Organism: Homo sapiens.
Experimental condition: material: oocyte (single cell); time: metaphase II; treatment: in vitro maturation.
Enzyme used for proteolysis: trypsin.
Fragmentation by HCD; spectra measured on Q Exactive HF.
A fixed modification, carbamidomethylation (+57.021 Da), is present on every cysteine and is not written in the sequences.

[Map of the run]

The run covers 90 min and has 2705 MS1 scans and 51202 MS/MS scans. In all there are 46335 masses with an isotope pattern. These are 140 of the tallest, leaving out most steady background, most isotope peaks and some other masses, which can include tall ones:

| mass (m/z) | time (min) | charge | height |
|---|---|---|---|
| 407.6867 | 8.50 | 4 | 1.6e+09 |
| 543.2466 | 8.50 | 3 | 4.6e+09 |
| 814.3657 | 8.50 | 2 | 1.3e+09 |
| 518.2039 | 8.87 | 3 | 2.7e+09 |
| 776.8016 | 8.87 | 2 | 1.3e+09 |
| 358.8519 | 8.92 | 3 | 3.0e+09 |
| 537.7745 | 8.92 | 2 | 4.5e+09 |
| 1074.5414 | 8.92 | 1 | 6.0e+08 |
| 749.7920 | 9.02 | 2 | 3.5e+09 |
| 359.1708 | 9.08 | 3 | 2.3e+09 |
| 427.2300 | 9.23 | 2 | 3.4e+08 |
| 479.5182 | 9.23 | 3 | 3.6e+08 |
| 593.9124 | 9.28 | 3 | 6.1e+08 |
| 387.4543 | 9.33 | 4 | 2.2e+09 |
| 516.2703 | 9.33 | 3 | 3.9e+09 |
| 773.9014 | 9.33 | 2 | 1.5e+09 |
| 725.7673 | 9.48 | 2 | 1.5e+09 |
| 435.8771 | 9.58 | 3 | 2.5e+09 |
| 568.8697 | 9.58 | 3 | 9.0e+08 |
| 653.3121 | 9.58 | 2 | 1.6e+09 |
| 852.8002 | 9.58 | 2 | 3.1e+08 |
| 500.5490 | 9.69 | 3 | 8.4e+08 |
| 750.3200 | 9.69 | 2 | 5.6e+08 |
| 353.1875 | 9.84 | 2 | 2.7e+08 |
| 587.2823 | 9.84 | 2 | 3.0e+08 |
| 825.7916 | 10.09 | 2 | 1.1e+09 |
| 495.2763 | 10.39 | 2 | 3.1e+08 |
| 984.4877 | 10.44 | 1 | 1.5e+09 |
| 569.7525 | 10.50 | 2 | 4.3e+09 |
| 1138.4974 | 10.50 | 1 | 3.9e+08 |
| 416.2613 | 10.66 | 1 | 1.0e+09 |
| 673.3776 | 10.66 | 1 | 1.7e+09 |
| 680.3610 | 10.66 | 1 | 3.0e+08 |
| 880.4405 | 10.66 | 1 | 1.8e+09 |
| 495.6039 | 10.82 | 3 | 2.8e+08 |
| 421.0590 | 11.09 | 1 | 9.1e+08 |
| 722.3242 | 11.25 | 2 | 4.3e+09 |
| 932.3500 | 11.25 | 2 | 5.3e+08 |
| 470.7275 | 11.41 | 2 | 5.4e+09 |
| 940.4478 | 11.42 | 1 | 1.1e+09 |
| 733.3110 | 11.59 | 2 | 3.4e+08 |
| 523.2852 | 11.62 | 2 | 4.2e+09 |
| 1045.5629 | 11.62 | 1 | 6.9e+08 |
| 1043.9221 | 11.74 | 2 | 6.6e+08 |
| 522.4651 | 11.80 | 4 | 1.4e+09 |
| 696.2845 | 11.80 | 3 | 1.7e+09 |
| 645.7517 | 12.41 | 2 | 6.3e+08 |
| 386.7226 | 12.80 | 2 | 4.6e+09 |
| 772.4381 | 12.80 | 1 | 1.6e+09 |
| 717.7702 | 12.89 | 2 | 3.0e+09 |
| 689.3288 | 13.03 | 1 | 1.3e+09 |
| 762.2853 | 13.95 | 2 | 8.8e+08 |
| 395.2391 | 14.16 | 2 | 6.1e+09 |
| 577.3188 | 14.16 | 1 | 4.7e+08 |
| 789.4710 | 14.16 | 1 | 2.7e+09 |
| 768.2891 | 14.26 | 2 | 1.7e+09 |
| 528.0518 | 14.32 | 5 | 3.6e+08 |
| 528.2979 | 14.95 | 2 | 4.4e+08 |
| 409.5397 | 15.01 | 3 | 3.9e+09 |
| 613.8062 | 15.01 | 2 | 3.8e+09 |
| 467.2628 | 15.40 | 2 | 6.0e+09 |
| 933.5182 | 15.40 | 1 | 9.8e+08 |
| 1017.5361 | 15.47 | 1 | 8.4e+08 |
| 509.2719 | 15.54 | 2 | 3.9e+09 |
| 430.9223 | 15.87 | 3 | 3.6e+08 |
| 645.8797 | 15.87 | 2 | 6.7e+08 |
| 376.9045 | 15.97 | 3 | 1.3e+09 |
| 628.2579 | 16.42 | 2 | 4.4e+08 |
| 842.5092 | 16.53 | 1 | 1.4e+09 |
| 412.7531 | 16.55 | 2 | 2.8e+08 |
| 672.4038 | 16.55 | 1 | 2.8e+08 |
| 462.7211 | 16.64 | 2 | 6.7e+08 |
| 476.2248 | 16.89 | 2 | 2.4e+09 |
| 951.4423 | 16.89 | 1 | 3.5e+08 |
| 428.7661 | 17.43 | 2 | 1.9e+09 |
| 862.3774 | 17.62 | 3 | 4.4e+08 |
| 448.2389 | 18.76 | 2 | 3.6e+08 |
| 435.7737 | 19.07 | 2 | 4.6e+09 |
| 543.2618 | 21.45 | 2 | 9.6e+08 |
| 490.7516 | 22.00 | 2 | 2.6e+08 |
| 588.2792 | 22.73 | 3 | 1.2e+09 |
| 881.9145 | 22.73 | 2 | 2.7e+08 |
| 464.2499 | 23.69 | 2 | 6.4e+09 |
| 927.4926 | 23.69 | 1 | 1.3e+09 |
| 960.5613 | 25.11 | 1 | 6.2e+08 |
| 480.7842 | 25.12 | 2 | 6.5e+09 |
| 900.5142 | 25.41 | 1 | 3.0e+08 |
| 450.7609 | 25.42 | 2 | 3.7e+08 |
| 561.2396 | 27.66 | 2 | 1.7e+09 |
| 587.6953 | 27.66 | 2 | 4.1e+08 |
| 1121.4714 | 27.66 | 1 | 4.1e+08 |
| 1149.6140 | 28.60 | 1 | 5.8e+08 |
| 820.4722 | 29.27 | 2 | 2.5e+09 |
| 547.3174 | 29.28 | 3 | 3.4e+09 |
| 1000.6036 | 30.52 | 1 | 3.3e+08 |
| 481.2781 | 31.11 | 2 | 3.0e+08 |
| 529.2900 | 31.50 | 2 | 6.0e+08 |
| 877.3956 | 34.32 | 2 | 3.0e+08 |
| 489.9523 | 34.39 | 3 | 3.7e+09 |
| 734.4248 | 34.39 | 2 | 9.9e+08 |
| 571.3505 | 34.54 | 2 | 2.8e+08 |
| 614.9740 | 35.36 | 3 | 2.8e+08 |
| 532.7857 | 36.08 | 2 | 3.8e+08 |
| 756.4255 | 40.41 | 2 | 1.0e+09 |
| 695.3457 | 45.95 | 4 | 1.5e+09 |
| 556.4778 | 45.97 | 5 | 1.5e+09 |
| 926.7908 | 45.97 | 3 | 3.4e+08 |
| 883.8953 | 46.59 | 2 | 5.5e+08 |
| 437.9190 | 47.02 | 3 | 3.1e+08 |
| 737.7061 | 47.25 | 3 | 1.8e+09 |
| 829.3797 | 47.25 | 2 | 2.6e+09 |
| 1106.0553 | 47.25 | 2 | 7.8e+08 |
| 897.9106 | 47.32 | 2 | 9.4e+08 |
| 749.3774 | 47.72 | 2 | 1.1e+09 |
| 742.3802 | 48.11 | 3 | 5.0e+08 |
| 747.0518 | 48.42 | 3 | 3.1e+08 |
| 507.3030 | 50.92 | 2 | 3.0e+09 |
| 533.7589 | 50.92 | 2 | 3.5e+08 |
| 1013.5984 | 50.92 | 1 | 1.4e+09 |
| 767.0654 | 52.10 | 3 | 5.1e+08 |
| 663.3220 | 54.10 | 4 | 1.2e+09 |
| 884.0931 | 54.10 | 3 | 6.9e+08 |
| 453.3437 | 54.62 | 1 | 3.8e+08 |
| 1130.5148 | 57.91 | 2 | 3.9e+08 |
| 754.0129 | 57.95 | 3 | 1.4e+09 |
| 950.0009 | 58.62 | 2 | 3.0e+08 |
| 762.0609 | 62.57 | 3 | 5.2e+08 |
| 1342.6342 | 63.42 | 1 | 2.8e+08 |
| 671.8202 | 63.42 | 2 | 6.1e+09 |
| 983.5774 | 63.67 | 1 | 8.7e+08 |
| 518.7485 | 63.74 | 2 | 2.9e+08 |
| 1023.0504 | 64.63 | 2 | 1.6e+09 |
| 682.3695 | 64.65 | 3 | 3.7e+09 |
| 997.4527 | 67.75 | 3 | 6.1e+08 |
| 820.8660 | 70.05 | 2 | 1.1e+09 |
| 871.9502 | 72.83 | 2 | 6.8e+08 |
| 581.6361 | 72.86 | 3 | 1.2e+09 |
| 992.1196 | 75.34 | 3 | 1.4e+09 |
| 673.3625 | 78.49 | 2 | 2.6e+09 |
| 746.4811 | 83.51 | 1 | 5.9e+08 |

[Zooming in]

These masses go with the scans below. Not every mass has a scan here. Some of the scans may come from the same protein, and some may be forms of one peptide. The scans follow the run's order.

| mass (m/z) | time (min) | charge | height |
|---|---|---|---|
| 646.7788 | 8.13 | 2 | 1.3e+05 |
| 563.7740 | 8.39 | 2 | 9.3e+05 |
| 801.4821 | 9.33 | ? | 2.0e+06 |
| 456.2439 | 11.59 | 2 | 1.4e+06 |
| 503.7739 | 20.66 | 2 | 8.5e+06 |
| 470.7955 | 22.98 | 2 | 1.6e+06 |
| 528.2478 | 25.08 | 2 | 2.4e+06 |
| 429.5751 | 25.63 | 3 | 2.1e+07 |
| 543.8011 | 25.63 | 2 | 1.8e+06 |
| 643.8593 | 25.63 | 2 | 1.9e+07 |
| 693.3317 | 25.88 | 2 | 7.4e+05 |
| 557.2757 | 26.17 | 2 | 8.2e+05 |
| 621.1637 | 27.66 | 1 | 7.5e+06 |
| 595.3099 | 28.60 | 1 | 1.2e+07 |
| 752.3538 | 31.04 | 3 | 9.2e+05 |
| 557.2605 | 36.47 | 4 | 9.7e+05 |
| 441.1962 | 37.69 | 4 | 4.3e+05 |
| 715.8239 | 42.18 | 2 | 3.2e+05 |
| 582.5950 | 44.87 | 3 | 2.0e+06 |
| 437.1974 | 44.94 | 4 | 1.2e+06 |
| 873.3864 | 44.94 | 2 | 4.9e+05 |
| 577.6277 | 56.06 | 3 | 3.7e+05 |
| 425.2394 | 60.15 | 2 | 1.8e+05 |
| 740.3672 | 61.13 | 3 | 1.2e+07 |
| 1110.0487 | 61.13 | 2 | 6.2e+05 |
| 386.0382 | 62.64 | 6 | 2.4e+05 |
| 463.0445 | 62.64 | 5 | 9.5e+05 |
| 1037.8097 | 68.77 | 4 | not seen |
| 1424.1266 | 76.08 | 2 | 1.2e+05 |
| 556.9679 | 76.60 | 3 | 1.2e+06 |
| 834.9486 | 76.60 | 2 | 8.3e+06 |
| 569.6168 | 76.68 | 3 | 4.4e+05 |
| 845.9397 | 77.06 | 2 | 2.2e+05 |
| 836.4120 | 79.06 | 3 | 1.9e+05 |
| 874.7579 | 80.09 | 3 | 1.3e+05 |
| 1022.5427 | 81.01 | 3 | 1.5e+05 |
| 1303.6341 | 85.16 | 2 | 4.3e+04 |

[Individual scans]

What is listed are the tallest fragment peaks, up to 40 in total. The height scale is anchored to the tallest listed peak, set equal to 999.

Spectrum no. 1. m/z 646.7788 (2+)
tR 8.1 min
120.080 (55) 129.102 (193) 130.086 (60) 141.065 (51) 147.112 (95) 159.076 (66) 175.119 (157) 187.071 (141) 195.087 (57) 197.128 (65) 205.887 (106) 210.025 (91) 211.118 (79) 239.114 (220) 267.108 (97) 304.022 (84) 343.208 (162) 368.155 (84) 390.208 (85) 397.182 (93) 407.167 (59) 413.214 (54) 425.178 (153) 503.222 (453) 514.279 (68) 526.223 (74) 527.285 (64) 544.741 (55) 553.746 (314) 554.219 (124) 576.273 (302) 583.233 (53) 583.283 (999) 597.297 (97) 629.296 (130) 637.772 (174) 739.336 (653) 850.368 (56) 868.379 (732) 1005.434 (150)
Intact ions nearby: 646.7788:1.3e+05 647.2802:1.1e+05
Peptide call: GETHEYGENTR
Confidence: 99%
Explained peaks: 868.38: y7, 739.34: y6, 503.22: y8^2+, 553.75: y9^2+, 576.27: y5, 239.11: TH internal, 637.77: parent-H2O^2+, 175.12: y1, 425.18: b4, 1005.43: y8, 187.07: b2, 554.22: b5, 267.11: HE internal, 397.18: a4, 390.21: y3, 368.16: ETH internal, 211.12: TH-CO internal, 526.22: a5, 159.08: a2, 407.17: b4-H2O, 850.37: y7-H2O, 544.74: y9-H2O^2+

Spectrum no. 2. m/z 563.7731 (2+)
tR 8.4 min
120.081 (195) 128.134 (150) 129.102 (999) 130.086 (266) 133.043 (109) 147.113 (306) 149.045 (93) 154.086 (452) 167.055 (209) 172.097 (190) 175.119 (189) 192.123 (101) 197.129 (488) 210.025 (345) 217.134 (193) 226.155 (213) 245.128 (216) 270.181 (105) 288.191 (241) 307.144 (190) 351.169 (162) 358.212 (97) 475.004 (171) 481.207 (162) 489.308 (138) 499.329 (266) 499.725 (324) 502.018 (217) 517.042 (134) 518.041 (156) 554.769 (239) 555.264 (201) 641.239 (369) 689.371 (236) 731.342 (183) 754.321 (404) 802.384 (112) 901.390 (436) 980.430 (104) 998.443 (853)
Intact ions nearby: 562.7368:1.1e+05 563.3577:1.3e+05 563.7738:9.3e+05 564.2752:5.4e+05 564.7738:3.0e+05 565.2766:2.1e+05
Peptide call: KPFICSSCK
Confidence: 99%
Explained peaks: 129.10: y1-H2O, 998.44: y8, 901.39: y7, 754.32: y6, 641.24: y5, 499.73: y8^2+, 147.11: y1, 130.09: y1-NH3, 554.77: parent-H2O^2+, 245.13: PF internal, 226.16: b2, 555.26: parent-NH3^2+, 120.08: immonium F, 217.13: PF-CO internal, 307.14: y2, 481.21: y4, 802.38: b7-H2O, 133.04: immonium C(cam), 980.43: b8, 358.21: PFI internal

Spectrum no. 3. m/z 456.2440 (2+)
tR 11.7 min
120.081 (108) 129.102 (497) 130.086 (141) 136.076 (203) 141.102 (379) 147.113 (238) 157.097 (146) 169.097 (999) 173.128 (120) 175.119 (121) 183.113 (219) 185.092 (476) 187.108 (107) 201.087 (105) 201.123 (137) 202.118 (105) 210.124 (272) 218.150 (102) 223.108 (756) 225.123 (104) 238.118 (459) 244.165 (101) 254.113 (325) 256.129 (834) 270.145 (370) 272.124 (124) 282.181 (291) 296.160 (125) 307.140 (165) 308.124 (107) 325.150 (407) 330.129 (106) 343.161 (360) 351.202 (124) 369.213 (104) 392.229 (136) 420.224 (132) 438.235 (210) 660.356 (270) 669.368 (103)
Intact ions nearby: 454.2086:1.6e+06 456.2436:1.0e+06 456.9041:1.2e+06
Peptide call: PGPAEELAK
Confidence: 70%
Close rivals: something unlisted, probability 30%
Explained peaks: 129.10: y1-H2O, 660.36: y6, 147.11: y1, 130.09: y1-NH3, 201.12: y2-NH3, 218.15: y2

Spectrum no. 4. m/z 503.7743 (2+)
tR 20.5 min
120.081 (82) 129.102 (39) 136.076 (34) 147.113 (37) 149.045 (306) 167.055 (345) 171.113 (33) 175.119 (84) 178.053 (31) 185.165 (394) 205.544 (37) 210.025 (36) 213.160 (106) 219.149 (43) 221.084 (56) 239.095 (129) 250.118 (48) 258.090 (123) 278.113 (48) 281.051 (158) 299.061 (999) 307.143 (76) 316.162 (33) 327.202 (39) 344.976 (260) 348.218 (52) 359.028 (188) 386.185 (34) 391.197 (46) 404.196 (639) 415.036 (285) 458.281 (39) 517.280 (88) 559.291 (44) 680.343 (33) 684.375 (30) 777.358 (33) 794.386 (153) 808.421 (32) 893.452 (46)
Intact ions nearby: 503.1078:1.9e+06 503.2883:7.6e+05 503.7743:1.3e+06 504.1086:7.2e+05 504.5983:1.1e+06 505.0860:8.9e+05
Peptide call: IVNYLPCK
Confidence: 99%
Explained peaks: 404.20: y3, 185.17: a2, 794.39: y6, 213.16: b2, 517.28: y4, 307.14: y2, 893.45: y7, 391.20: NYL internal, 129.10: y1-H2O, 327.20: b3, 147.11: y1, 386.19: y3-H2O, 136.08: immonium Y, 680.34: y5, 777.36: y6-NH3

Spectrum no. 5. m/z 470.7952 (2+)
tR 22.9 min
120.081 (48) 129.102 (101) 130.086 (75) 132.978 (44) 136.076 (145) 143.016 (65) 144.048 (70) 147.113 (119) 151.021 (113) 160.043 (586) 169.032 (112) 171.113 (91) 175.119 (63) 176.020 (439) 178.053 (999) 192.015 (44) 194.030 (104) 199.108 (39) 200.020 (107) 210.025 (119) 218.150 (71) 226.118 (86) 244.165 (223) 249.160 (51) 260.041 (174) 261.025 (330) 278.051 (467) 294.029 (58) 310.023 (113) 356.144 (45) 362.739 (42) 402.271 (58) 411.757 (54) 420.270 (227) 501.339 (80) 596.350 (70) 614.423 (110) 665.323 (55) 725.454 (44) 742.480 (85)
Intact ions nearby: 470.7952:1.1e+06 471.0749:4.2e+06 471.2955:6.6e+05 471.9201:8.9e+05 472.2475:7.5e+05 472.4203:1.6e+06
Peptide call: TPQIVALAK
Confidence: 99%
Explained peaks: 420.27: y8^2+, 147.11: y1, 614.42: y6, 129.10: y1-H2O, 171.11: a2, 742.48: y7, 501.34: y5, 130.09: y1-NH3, 218.15: y2, 402.27: y4, 411.76: y8-NH3^2+, 725.45: y7-NH3, 199.11: b2

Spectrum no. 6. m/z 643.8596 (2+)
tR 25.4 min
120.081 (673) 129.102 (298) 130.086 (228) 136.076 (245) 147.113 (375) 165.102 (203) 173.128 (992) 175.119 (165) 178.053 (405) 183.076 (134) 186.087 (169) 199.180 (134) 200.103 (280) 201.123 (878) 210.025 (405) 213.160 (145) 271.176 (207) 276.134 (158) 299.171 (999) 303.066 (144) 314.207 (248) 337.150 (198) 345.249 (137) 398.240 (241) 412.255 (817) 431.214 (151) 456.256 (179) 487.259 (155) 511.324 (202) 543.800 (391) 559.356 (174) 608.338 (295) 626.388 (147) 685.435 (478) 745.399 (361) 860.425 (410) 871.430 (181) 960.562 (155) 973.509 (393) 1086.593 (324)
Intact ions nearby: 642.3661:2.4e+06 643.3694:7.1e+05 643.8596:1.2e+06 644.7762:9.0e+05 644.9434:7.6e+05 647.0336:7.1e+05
Peptide call: TVIIDHGSGFLK
Confidence: 99%
Explained peaks: 173.13: a2, 201.12: b2, 120.08: immonium F, 860.43: y8, 973.51: y9, 543.80: y10^2+, 147.11: y1, 745.40: y7, 1086.59: y10, 129.10: y1-H2O, 608.34: y6, 314.21: b3, 130.09: y1-NH3, 487.26: y9^2+, 213.16: VI internal

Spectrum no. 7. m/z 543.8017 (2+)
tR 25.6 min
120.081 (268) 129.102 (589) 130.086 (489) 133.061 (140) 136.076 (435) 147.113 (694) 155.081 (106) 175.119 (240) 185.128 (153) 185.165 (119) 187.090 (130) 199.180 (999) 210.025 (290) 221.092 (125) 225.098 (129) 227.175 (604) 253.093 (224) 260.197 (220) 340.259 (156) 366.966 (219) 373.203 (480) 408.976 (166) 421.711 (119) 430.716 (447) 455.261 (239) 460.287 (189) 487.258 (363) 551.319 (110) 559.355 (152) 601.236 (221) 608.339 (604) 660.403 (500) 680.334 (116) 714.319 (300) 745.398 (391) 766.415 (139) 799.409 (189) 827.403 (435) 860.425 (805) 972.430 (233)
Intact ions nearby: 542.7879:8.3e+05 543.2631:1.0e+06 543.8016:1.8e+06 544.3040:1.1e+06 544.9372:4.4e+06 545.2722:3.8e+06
Relative to scan 6, this peptide measures about 200.12 Da lighter. The two peak together, so the shorter may have broken off the longer in the ion source. Shared peaks include scan 6's y1, y6, y7, y8 and y9^2+.
Peptide call: IIDHGSGFLK
Confidence: 99%
Explained peaks: 199.18: a2, 860.43: y8, 147.11: y1, 227.18: b2, 608.34: y6, 129.10: y1-H2O, 130.09: y1-NH3, 373.20: y7^2+, 430.72: y8^2+, 827.40: b8, 745.40: y7, 487.26: y9^2+, 120.08: immonium F, 253.09: DH internal, 260.20: y2, 799.41: a8, 225.10: DH-CO internal, 421.71: y8-H2O^2+, 680.33: b7, 551.32: y5

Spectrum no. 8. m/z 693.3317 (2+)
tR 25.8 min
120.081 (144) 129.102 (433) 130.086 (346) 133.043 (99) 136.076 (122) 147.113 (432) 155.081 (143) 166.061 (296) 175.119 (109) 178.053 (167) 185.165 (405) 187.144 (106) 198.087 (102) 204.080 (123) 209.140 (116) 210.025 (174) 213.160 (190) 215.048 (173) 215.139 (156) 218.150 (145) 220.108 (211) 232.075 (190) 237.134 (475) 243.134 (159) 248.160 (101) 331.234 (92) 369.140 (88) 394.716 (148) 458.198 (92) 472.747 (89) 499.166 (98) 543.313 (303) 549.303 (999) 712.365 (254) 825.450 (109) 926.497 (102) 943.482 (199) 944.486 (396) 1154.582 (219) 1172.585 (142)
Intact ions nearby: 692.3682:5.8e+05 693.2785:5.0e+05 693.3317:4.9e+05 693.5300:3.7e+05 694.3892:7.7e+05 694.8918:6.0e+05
Peptide call: ACGGNTLYPGFTK
Confidence: 99%
Explained peaks: 549.30: y5, 129.10: y1-H2O, 147.11: y1, 130.09: y1-NH3, 712.37: y6, 1154.58: y11, 232.08: b2, 120.08: immonium F, 204.08: a2, 136.08: immonium Y, 825.45: y7, 926.50: y8, 248.16: y2, 133.04: immonium C(cam)

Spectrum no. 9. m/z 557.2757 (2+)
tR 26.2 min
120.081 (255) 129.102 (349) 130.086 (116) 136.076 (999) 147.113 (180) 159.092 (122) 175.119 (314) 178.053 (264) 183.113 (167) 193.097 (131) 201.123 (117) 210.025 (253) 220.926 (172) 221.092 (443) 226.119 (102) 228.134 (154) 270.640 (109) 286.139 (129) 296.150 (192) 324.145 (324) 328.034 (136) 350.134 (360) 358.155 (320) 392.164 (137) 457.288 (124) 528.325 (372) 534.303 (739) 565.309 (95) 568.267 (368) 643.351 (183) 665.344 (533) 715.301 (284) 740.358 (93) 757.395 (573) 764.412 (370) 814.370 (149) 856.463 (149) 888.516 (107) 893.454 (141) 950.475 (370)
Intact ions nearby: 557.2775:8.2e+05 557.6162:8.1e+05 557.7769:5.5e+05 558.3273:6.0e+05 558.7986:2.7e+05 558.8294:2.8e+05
Peptide call: YGEVMPVYR
Confidence: 99%
Explained peaks: 136.08: immonium Y, 534.30: y4, 665.34: y5, 221.09: b2, 764.41: y6, 950.48: y8, 350.13: b3, 175.12: y1, 893.45: y7, 193.10: a2, 286.14: GEV internal
Probably mixed in: HWPFM(ox)VVNDAGRPK, 3+, precursor 557.28. Ions: 147.11: y1, 324.15: b2, 457.29: y4, 528.33: y5, 568.27: b4, 643.35: y6, 715.30: b5, 757.40: y7, 814.37: b6, 856.46: y8

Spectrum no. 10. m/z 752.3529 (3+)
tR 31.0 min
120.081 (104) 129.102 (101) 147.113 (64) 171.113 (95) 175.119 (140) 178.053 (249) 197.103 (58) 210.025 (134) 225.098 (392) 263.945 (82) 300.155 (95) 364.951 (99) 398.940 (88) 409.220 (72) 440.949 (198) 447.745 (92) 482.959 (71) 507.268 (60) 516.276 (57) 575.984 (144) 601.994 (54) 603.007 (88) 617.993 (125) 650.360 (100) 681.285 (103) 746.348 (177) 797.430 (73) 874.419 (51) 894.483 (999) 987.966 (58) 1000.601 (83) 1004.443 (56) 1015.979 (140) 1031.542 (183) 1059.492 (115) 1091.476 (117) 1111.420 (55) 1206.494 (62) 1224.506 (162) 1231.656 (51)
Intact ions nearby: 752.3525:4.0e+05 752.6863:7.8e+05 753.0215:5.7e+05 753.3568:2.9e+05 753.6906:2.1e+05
Peptide call: HSGPENNQCSLHPFQISFR
Confidence: 99%
Explained peaks: 894.48: y7, 225.10: b2, 1031.54: y8, 746.35: parent-H2O^3+, 1224.51: b11, 175.12: y1, 1015.98: y17^2+, 1059.49: y18^2+, 120.08: immonium F, 681.29: b12^2+, 650.36: y5, 447.75: y7^2+, 797.43: y6, 409.22: y3, 1206.49: b11-H2O, 507.27: y8-H2O^2+, 197.10: a2, 516.28: y8^2+, 1111.42: b10, 874.42: y14^2+, 1231.66: y10

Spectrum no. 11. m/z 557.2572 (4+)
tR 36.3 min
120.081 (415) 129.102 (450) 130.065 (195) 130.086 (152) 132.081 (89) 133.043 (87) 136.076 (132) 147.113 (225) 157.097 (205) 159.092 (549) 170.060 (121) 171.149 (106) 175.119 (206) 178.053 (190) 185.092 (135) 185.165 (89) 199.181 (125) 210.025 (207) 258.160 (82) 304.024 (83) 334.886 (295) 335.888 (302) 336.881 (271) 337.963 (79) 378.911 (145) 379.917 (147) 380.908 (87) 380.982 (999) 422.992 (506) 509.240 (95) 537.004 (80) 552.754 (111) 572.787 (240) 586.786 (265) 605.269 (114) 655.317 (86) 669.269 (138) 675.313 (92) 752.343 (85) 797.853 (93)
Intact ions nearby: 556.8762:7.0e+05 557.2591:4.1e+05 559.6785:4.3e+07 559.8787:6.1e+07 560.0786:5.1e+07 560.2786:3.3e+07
Peptide call: SPVGVQPILNEHTFCAGM(ox)SK, carrying a calcium ion in place of two protons (+37.947 Da) at an undetermined site
Confidence: 40%
Close rivals: something unlisted, probability 60%
Explained peaks: 129.10: y1-H2O, 120.08: immonium F, 147.11: y1, 157.10: a2, 130.09: y1-NH3, 669.27: y6, 185.09: b2, 605.27: y6-CH4SO, 552.75: parent-H2O^4+, 509.24: y5, 133.04: immonium C(cam), 655.32: b12^2+, 752.34: y7-CH4SO

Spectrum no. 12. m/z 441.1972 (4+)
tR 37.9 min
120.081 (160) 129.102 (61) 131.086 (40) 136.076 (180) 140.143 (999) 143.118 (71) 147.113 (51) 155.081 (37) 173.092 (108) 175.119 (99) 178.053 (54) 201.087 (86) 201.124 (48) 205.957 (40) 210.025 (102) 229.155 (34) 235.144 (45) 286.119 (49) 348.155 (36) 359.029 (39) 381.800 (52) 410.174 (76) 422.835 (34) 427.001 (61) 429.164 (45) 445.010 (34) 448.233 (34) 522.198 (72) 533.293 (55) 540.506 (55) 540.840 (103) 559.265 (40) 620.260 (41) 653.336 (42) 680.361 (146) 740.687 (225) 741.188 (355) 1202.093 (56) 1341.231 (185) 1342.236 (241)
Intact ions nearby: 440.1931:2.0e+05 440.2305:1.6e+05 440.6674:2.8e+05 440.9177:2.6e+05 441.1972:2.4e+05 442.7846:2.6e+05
Peptide call: YVM(ox)LPVADQDQCIR + a calcium ion in place of two protons (+37.947 Da) (site open)
Confidence: 40%
Close rivals: something unlisted, probability 60%
Explained peaks: 136.08: immonium Y, 175.12: y1, 410.17: b3, 522.20: y8^2+, 235.14: a2, 429.16: y6^2+, 620.26: y10^2+, 559.27: y4-NH3, 448.23: y3

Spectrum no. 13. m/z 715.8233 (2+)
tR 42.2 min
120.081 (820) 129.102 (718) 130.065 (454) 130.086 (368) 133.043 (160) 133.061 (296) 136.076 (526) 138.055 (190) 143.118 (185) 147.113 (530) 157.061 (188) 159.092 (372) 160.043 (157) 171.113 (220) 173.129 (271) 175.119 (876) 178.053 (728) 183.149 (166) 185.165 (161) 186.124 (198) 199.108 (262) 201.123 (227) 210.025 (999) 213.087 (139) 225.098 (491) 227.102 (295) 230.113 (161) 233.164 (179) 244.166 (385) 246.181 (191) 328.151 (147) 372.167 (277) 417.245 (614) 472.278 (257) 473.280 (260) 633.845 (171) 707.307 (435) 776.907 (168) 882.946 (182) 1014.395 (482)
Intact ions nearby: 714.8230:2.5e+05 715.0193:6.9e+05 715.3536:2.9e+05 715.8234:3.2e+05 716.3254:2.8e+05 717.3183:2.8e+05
Peptide call: not identified

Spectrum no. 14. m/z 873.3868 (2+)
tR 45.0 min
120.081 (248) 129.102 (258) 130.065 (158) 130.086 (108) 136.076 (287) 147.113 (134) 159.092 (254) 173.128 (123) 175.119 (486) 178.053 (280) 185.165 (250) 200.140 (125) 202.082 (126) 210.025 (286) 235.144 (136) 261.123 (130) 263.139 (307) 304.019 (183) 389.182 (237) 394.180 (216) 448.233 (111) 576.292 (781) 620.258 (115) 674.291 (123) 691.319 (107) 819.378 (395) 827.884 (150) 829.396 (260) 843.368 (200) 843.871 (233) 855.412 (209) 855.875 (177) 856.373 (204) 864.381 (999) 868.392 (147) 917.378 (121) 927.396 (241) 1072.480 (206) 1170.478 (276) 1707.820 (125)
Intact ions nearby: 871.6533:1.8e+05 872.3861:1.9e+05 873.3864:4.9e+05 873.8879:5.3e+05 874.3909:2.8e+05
Peptide call: YVMLPVADQDQCIR and a calcium ion in place of two protons (+37.947 Da), position not fixed by the fragments
Confidence: 90%
Explained peaks: 864.38: parent-H2O^2+, 576.29: y4, 175.12: y1, 819.38: y6, 263.14: b2, 136.08: immonium Y, 1170.48: b10, 927.40: b8, 394.18: b3, 235.14: a2, 674.29: y5-NH3, 620.26: y10^2+, 448.23: y3, 691.32: y5

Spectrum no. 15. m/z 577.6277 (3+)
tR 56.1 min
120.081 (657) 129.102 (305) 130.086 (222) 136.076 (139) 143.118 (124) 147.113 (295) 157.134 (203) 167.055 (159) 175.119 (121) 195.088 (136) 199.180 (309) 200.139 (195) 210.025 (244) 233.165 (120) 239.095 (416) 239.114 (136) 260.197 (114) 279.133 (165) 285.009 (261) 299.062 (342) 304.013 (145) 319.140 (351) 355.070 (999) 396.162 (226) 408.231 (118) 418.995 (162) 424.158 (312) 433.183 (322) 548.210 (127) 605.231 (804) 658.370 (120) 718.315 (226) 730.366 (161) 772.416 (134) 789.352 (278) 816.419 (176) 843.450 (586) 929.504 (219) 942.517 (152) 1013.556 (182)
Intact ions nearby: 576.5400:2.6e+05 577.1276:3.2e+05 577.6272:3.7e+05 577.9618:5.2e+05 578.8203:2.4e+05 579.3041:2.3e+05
Peptide call: IFFHLNAVALGDGGHY
Confidence: 99%
Explained peaks: 605.23: y6, 120.08: immonium F, 843.45: b7, 319.14: y2, 433.18: y4, 789.35: y8, 718.32: y7, 1013.56: b9, 942.52: b8, 136.08: immonium Y, 195.09: GH internal, 772.42: b6, 548.21: y5, 233.17: a2, 658.37: b5, 408.23: b3

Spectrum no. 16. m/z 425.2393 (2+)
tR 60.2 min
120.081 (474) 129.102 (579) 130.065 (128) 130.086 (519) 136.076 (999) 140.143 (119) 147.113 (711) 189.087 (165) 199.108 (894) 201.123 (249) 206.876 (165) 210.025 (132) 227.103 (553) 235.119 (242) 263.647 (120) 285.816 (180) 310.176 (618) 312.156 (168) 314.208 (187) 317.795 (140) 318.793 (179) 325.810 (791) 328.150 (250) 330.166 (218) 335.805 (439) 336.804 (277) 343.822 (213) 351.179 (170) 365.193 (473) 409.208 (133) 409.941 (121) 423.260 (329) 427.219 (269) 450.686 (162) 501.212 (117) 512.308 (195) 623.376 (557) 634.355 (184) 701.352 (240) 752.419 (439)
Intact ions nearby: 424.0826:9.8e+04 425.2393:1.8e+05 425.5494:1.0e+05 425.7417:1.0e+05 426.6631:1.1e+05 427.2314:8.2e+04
Peptide call: SIEPYLK
Confidence: 40%
Close rivals: ESLPIYK, probability 15%; something unlisted, probability 45%
Explained peaks (best match): 136.08: immonium Y, 147.11: y1, 129.10: y1-H2O, 130.09: y1-NH3, 423.26: y3, 427.22: b4, 201.12: b2, 330.17: b3, 312.16: b3-H2O, 409.21: b4-H2O

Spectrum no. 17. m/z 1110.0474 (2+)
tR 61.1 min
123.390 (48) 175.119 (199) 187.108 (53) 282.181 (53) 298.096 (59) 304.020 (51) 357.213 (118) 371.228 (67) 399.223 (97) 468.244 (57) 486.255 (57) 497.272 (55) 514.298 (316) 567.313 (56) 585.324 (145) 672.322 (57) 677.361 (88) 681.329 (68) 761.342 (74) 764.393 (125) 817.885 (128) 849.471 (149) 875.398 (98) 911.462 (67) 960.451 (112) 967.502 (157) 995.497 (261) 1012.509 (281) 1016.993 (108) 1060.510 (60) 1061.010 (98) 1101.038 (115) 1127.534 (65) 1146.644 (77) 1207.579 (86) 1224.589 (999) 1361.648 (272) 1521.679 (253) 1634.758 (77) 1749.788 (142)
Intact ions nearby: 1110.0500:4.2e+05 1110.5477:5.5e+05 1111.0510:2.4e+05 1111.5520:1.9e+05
Peptide call: VSLGIDICHPDTFSYPIER
Confidence: 99%
Explained peaks: 1224.59: y10, 514.30: y4, 1012.51: y8, 1361.65: y11, 995.50: b9, 1521.68: y12, 175.12: y1, 967.50: a9, 585.32: b6, 1749.79: y14, 817.89: y13^2+, 764.39: y6, 357.21: b4, 1101.04: parent-H2O^2+, 960.45: y16^2+, 1016.99: y17^2+, 1061.01: y18^2+ isotope, 875.40: y14^2+, 399.22: LGID internal, 677.36: y5, 1207.58: b11, 1634.76: y13, 761.34: y12^2+, 681.33: y11^2+, 911.46: y7, 371.23: SLGI internal, 1127.53: y9, 1060.51: y18^2+, 298.10: CH internal, 672.32: y11-H2O^2+, 567.31: b6-H2O, 497.27: y4-NH3, 282.18: b3-H2O, 187.11: b2

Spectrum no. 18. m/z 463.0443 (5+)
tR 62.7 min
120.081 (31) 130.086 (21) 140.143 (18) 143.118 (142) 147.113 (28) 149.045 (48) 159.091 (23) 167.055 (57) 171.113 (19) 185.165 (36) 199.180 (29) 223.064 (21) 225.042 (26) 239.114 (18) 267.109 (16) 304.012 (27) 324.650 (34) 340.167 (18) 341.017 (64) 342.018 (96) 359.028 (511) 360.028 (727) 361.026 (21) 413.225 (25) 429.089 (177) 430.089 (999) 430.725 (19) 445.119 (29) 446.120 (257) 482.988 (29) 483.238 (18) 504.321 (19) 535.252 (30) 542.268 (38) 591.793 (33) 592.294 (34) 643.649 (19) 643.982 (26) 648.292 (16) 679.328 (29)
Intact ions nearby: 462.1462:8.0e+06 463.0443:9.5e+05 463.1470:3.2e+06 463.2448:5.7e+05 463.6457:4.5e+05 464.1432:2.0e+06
Peptide call: GIVLHELMHVLGFWHEHTR
Confidence: 90%
Explained peaks: 143.12: a2, 542.27: y4, 592.29: y9^2+ isotope, 591.79: y9^2+, 120.08: immonium F, 535.25: y8^2+, 679.33: y5, 643.98: y15^3+ isotope, 413.23: y3, 159.09: immonium W, 171.11: b2, 643.65: y15^3+, 340.17: y5^2+

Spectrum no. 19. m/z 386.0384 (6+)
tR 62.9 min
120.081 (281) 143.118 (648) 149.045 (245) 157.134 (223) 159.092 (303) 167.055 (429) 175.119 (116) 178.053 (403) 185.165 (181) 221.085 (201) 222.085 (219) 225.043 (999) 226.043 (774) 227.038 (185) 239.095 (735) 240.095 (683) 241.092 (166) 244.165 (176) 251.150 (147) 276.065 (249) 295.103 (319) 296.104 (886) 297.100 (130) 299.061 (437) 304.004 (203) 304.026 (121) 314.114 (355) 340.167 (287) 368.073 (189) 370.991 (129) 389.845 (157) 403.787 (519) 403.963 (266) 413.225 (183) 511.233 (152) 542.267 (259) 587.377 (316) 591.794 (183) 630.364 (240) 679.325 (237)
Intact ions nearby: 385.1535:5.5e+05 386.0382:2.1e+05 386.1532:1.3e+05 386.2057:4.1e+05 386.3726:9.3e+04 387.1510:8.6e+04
The same neutral mass as scan 18, in a different charge state and at about the same time. Shared peaks include that scan's y3, y4, y5, y5^2+ and y9^2+.
Peptide call: GIVLHELMHVLGFWHEHTR
Confidence: 90%
Explained peaks: 143.12: a2, 159.09: immonium W, 340.17: y5^2+, 120.08: immonium F, 542.27: y4, 679.33: y5, 413.23: y3, 591.79: y9^2+, 175.12: y1

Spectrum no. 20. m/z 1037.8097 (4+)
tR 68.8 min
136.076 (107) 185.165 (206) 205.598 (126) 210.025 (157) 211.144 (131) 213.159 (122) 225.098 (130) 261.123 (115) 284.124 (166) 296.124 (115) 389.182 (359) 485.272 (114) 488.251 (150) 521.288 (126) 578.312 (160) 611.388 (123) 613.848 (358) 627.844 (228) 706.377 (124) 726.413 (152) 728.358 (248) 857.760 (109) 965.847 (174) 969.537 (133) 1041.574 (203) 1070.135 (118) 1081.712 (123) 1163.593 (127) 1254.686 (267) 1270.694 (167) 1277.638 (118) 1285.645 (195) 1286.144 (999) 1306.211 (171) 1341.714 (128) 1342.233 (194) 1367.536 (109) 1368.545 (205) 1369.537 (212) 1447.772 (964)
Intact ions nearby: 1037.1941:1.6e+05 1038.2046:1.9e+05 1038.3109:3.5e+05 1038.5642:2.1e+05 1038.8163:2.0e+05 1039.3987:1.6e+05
Peptide call: RLIEVDKDWVPDAAGTSLYVRPVLIGNEPSLGVSQPTR
Confidence: 60%
Close rivals: something unlisted, probability 40%
Explained peaks: 1447.77: y28^2+, 1254.69: b10, 627.84: b10^2+, 1041.57: y10, 1306.21: y25^2+, 1270.69: y24^2+, 284.12: PDA internal, 578.31: b9^2+, 726.41: b6, 969.54: b8, 521.29: y10^2+, 611.39: b5, 485.27: b8^2+, 136.08: immonium Y

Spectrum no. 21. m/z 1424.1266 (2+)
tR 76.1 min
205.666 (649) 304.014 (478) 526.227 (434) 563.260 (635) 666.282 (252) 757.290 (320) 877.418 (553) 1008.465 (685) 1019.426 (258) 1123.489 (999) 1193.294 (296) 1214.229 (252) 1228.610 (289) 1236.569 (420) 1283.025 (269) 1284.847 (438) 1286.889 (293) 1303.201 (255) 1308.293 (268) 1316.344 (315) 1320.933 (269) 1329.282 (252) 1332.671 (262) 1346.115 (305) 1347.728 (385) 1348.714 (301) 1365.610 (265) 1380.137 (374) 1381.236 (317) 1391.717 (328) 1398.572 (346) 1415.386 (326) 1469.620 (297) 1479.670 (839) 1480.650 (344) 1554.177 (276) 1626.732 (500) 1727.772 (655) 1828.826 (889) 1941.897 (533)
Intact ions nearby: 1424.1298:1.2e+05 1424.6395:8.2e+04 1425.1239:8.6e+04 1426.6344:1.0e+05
Peptide call: EAQNTCAMLTTFNEIDMSNIQEMR
Confidence: 90%
Explained peaks: 1123.49: y9, 1828.83: y15, 1479.67: y12, 1008.47: y8, 1727.77: y14, 563.26: y4, 877.42: y7, 1941.90: y16, 1626.73: y13, 526.23: b5-H2O, 1236.57: y10, 757.29: b7-H2O, 1365.61: y11, 1019.43: b9

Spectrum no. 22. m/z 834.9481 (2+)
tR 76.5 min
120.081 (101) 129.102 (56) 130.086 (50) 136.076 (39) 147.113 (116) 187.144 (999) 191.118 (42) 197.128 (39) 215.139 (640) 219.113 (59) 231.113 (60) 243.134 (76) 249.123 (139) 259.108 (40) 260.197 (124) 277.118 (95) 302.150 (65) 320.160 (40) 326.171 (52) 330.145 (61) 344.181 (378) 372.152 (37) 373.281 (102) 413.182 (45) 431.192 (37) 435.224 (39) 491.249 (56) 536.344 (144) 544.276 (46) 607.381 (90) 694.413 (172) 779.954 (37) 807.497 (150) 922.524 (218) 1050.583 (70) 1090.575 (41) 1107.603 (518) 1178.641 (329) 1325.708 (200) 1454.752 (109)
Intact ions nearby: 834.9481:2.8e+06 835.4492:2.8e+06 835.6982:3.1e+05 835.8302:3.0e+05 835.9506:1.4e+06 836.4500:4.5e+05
Peptide call: TLEFAGQDLSAYLLK
Confidence: 99%
Explained peaks: 187.14: a2, 215.14: b2, 1107.60: y10, 344.18: b3, 1178.64: y11, 922.52: y8, 1325.71: y12, 694.41: y6, 807.50: y7, 536.34: y4, 249.12: EF-CO internal, 260.20: y2, 147.11: y1, 1454.75: y13, 373.28: y3, 120.08: immonium F, 277.12: EF internal, 607.38: y5, 243.13: LE internal, 1050.58: y9, 219.11: FA internal, 491.25: b4, 129.10: y1-H2O, 326.17: b3-H2O, 130.09: y1-NH3, 544.28: b5-H2O, 191.12: FA-CO internal, 1090.58: y10-NH3, 259.11: EF-H2O internal, 435.22: LSAY internal, 136.08: immonium Y, 197.13: b2-H2O, 372.15: AGQD internal

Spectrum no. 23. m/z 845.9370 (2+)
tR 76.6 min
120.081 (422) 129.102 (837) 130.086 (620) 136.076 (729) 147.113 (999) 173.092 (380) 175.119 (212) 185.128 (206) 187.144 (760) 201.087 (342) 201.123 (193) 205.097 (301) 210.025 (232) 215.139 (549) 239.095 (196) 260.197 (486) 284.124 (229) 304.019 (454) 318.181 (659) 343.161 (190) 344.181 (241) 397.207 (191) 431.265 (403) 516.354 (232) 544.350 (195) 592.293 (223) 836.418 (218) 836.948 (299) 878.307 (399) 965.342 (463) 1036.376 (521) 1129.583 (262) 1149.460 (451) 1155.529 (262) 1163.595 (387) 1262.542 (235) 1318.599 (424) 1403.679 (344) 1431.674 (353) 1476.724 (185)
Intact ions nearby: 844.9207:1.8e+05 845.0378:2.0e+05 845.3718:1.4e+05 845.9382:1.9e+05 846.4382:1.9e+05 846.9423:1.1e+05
Against scan 22, this peptide measures about 21.98 Da heavier. Recurring here: that scan's b2, b3, y1 and y2. Moved by the same mass: that scan's y10 to 1129.58, y13 to 1476.72.
Peptide call: TLEFAGQDLSAYLLK, carrying a sodium ion in place of a proton (+21.982 Da) at an undetermined site
Confidence: 90%
Explained peaks: 147.11: y1, 129.10: y1-H2O, 187.14: a2, 136.08: immonium Y, 130.09: y1-NH3, 215.14: b2, 260.20: y2, 1318.60: b12, 120.08: immonium F, 1431.67: b13, 1403.68: a13, 1129.58: y10, 1155.53: b11, 344.18: b3, 201.12: LS internal, 1476.72: y13

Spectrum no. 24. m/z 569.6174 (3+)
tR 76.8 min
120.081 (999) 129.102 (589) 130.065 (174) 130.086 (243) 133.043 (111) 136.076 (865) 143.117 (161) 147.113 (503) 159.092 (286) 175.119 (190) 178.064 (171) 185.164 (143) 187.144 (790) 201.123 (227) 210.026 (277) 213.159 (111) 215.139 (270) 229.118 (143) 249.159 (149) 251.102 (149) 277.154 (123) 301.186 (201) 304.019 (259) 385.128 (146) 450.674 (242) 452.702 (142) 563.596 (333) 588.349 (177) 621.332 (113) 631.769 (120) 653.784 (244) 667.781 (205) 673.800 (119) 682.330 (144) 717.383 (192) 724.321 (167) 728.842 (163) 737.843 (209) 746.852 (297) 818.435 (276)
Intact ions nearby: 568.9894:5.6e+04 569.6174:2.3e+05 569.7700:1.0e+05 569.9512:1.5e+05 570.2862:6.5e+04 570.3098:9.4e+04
Peptide call: TLEFAGQDLSAYLLK with a calcium ion in place of two protons (+37.947 Da) (unlocalised)
Confidence: 30%
Close rivals: something unlisted, probability 70%
Explained peaks: 120.08: immonium F, 136.08: immonium Y, 187.14: y3^2+, 129.10: y1-H2O, 147.11: y1, 746.85: y13^2+, 215.14: b2, 130.09: y1-NH3, 201.12: LS internal, 737.84: y13-H2O^2+, 249.16: YL-CO internal, 682.33: y12^2+, 277.15: YL internal

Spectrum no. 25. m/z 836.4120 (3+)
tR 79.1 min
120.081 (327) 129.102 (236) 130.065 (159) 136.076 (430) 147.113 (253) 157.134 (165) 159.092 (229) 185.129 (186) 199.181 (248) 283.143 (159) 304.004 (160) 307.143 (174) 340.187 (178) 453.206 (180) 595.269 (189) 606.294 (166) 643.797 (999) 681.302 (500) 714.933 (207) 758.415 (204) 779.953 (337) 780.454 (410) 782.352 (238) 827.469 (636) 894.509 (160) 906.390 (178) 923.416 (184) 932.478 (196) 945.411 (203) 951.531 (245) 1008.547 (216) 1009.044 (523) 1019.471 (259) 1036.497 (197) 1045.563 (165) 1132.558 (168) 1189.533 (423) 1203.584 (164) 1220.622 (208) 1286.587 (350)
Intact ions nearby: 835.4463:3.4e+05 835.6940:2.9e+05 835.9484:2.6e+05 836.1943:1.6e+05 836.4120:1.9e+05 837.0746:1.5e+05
Peptide call: QLGWDHWIIAPPFYTPNYCK as its M+1 isotope
Confidence: 90%
Explained peaks: 643.80: y10^2+, 681.30: y5, 136.08: immonium Y, 1189.53: y9, 1286.59: y10, 120.08: immonium F, 1019.47: b8-NH3, 147.11: y1, 782.35: y6, 129.10: y1-H2O, 159.09: immonium W, 1220.62: b10, 945.41: y7, 1036.50: b8, 595.27: y9^2+, 185.13: IA internal, 923.42: b7, 453.21: b7-H2O^2+, 906.39: b7-NH3, 307.14: y2, 1132.56: b9-NH3, 606.29: PPFYT internal, 157.13: IA-CO internal, 1203.58: b10-NH3

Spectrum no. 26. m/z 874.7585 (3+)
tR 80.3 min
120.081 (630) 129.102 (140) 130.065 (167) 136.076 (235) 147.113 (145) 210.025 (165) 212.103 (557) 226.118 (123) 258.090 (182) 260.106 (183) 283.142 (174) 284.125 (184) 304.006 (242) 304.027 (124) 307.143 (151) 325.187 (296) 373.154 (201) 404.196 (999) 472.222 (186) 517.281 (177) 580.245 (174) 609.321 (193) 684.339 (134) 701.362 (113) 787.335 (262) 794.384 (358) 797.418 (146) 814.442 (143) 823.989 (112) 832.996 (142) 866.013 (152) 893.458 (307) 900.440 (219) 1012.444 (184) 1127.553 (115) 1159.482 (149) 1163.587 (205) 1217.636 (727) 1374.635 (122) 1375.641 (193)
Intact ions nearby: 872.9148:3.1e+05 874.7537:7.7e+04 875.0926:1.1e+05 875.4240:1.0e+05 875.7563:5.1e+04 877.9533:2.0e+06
Against scan 4, the neutral mass is about 1615.72 Da heavier. Shared peaks include that scan's y1, y2, y3, y4, y6 and y7.
Peptide call: AGTAGWNEPQM(ox)VFPNIVNYLPCK
Confidence: 90%
Explained peaks: 404.20: y3, 1217.64: y10, 120.08: immonium F, 212.10: b3-H2O, 794.38: y6, 893.46: y7, 325.19: PNI internal, 787.34: b8, 136.08: immonium Y, 373.15: PQM(ox) internal, 609.32: y10^2+, 472.22: PQM(ox)V internal, 1012.44: b10, 258.09: PC internal, 517.28: y4, 283.14: b4-H2O, 307.14: y2, 1159.48: b11, 147.11: y1, 129.10: y1-H2O, 226.12: PQ internal, 701.36: PNIVNY internal

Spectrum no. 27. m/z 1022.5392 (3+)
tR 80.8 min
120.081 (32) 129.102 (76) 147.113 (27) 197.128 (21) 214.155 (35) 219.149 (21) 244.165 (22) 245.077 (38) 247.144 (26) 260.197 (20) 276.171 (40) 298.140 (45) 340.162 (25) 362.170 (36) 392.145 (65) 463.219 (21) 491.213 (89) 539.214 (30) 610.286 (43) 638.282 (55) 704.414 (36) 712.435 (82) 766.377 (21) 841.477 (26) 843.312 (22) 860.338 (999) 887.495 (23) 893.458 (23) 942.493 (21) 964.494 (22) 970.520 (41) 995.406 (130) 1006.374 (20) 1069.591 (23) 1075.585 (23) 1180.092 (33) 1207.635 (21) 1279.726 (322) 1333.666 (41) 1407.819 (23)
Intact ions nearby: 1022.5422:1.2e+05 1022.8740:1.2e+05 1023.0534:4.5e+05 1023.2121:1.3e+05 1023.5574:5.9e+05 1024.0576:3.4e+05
Peptide call: QLPAEIGELCNLITLDVAHNQLEHLPK
Confidence: 60%
Close rivals: something unlisted, probability 40%
Explained peaks: 129.10: y1-H2O, 214.16: a2, 147.11: y1, 244.17: y2, 1207.64: y21^2+
Probably mixed in: VFDEFKPLVEEPQNLIK, 2+, precursor 1023.05. Ions: 247.14: b2, 260.20: y2, 362.17: b3, 491.21: b4, 638.28: b5, 712.44: y6, 766.38: b6, 841.48: y7, 970.52: y8, 1069.59: y9, 1075.59: b9, 1279.73: y11, 1333.67: b11, 1407.82: y12

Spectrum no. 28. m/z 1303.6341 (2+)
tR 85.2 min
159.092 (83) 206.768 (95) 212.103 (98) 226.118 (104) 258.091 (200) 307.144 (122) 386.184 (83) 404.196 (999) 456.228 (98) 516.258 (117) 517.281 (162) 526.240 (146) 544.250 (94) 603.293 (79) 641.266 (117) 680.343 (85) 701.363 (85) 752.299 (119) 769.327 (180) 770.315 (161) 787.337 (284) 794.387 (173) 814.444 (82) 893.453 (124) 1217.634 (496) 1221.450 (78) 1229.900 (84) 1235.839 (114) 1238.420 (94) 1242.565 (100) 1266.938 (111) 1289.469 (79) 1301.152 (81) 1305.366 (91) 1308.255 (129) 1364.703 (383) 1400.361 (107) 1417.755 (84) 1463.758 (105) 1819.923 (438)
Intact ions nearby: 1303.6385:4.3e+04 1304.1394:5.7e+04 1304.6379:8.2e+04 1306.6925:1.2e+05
Relative to scan 26, this peptide measures about 16.00 Da lighter. Shared peaks include that scan's b8, y2, y3, y4, y6, y7 and y10.
Peptide call: AGTAGWNEPQMVFPNIVNYLPCK
Confidence: 99%
Explained peaks: 404.20: y3, 1217.63: y10, 1819.92: y15, 1364.70: y11, 787.34: b8, 258.09: PC internal, 769.33: b8-H2O, 794.39: y6, 517.28: y4, 770.32: b8-NH3, 526.24: b6-H2O, 893.45: y7, 307.14: y2, 516.26: a6, 641.27: b7-NH3, 1463.76: y12, 226.12: PQ internal, 1242.57: b12, 212.10: b3-H2O, 456.23: PQMV internal, 544.25: b6, 701.36: PNIVNY internal, 680.34: y5, 386.18: y3-H2O, 159.09: immonium W, 603.29: PQMVF internal

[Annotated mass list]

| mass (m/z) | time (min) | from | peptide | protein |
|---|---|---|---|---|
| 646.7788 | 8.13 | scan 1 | GETHEYGENTR | ZNF840P |
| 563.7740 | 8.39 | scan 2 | KPFICSSCK | ZNF840P |
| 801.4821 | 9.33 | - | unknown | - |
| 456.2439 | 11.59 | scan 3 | PGPAEELAK (uncertain) | DHX8, if the peptide is right |
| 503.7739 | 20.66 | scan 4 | IVNYLPCK | ACTL8 |
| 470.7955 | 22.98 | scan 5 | TPQIVALAK | MTMR3 (or a close relative) |
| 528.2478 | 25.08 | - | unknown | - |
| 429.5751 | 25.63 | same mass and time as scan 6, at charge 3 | TVIIDHGSGFLK | ACTL8 |
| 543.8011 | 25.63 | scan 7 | IIDHGSGFLK | ACTL8 |
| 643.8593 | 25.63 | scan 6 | TVIIDHGSGFLK | ACTL8 |
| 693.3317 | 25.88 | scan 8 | ACGGNTLYPGFTK | ACTL8 |
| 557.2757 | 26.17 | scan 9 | YGEVMPVYR | TMED8 |
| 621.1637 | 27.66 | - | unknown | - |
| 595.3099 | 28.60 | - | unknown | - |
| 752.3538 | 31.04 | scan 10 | HSGPENNQCSLHPFQISFR | BMP15 |
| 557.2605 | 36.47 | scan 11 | SPVGVQPILNEHTFCAGM(ox)SK + a calcium ion in place of two protons (+37.947 Da) (site open) (only a guess) | HP, if the peptide is right |
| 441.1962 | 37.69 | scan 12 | YVM(ox)LPVADQDQCIR, carrying a calcium ion in place of two protons (+37.947 Da) at an undetermined site (only a guess) | HP, if the peptide is right |
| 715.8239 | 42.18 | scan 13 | unknown | - |
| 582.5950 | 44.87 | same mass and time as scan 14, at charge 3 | YVMLPVADQDQCIR and a calcium ion in place of two protons (+37.947 Da), position not fixed by the fragments | HP |
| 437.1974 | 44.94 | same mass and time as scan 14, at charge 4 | YVMLPVADQDQCIR + a calcium ion in place of two protons (+37.947 Da) (site open) | HP |
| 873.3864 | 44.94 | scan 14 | YVMLPVADQDQCIR with a calcium ion in place of two protons (+37.947 Da); the site is not settled | HP |
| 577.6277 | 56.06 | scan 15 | IFFHLNAVALGDGGHY | A1BG |
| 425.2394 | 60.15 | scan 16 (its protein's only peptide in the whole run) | SIEPYLK (only a guess) | SDHB, if the peptide is right (rests on one peptide) |
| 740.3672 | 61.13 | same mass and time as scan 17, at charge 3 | VSLGIDICHPDTFSYPIER | ACTL8 |
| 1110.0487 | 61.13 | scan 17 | VSLGIDICHPDTFSYPIER | ACTL8 |
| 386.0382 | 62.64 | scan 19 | GIVLHELMHVLGFWHEHTR | ASTL |
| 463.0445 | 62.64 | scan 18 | GIVLHELMHVLGFWHEHTR | ASTL |
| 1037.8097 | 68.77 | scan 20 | RLIEVDKDWVPDAAGTSLYVRPVLIGNEPSLGVSQPTR (uncertain) | BCAT2, if the peptide is right |
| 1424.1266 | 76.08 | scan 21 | EAQNTCAMLTTFNEIDMSNIQEMR | DLST |
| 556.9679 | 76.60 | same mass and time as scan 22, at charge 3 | TLEFAGQDLSAYLLK | ACTL8 |
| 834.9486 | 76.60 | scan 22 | TLEFAGQDLSAYLLK | ACTL8 |
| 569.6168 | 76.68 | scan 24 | TLEFAGQDLSAYLLK + a calcium ion in place of two protons (+37.947 Da) (site open) (only a guess) | ACTL8, if the peptide is right |
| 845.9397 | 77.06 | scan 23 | TLEFAGQDLSAYLLK with a sodium ion in place of a proton (+21.982 Da); the site is not settled | ACTL8 |
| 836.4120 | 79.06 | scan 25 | QLGWDHWIIAPPFYTPNYCK as its M+1 isotope | BMP15 |
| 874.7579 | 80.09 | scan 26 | AGTAGWNEPQM(ox)VFPNIVNYLPCK | ACTL8 |
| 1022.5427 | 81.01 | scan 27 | QLPAEIGELCNLITLDVAHNQLEHLPK (uncertain) | SHOC2, if the peptide is right |
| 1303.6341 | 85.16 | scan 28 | AGTAGWNEPQMVFPNIVNYLPCK | ACTL8 |

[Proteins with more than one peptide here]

- Scans 1 and 2: 2 peptides of Zinc finger protein 840 (ZNF840P, A6NDX5). These scans cover residues 176-186 and 575-583 of its 716 residues.
- Scans 4, 6, 7, 8, 17, 22, 23, 26 and 28: 7 peptides of Actin-like protein 8 (ACTL8, Q9H568). These scans cover residues 5-39, 51-69, 172-186 and 297-309 of its 366 residues. Scan 24 may belong here too.
- Scans 10 and 25: 2 peptides of Bone morphogenetic protein 15 (BMP15, O95972). These scans cover residues 283-321 of its 392 residues.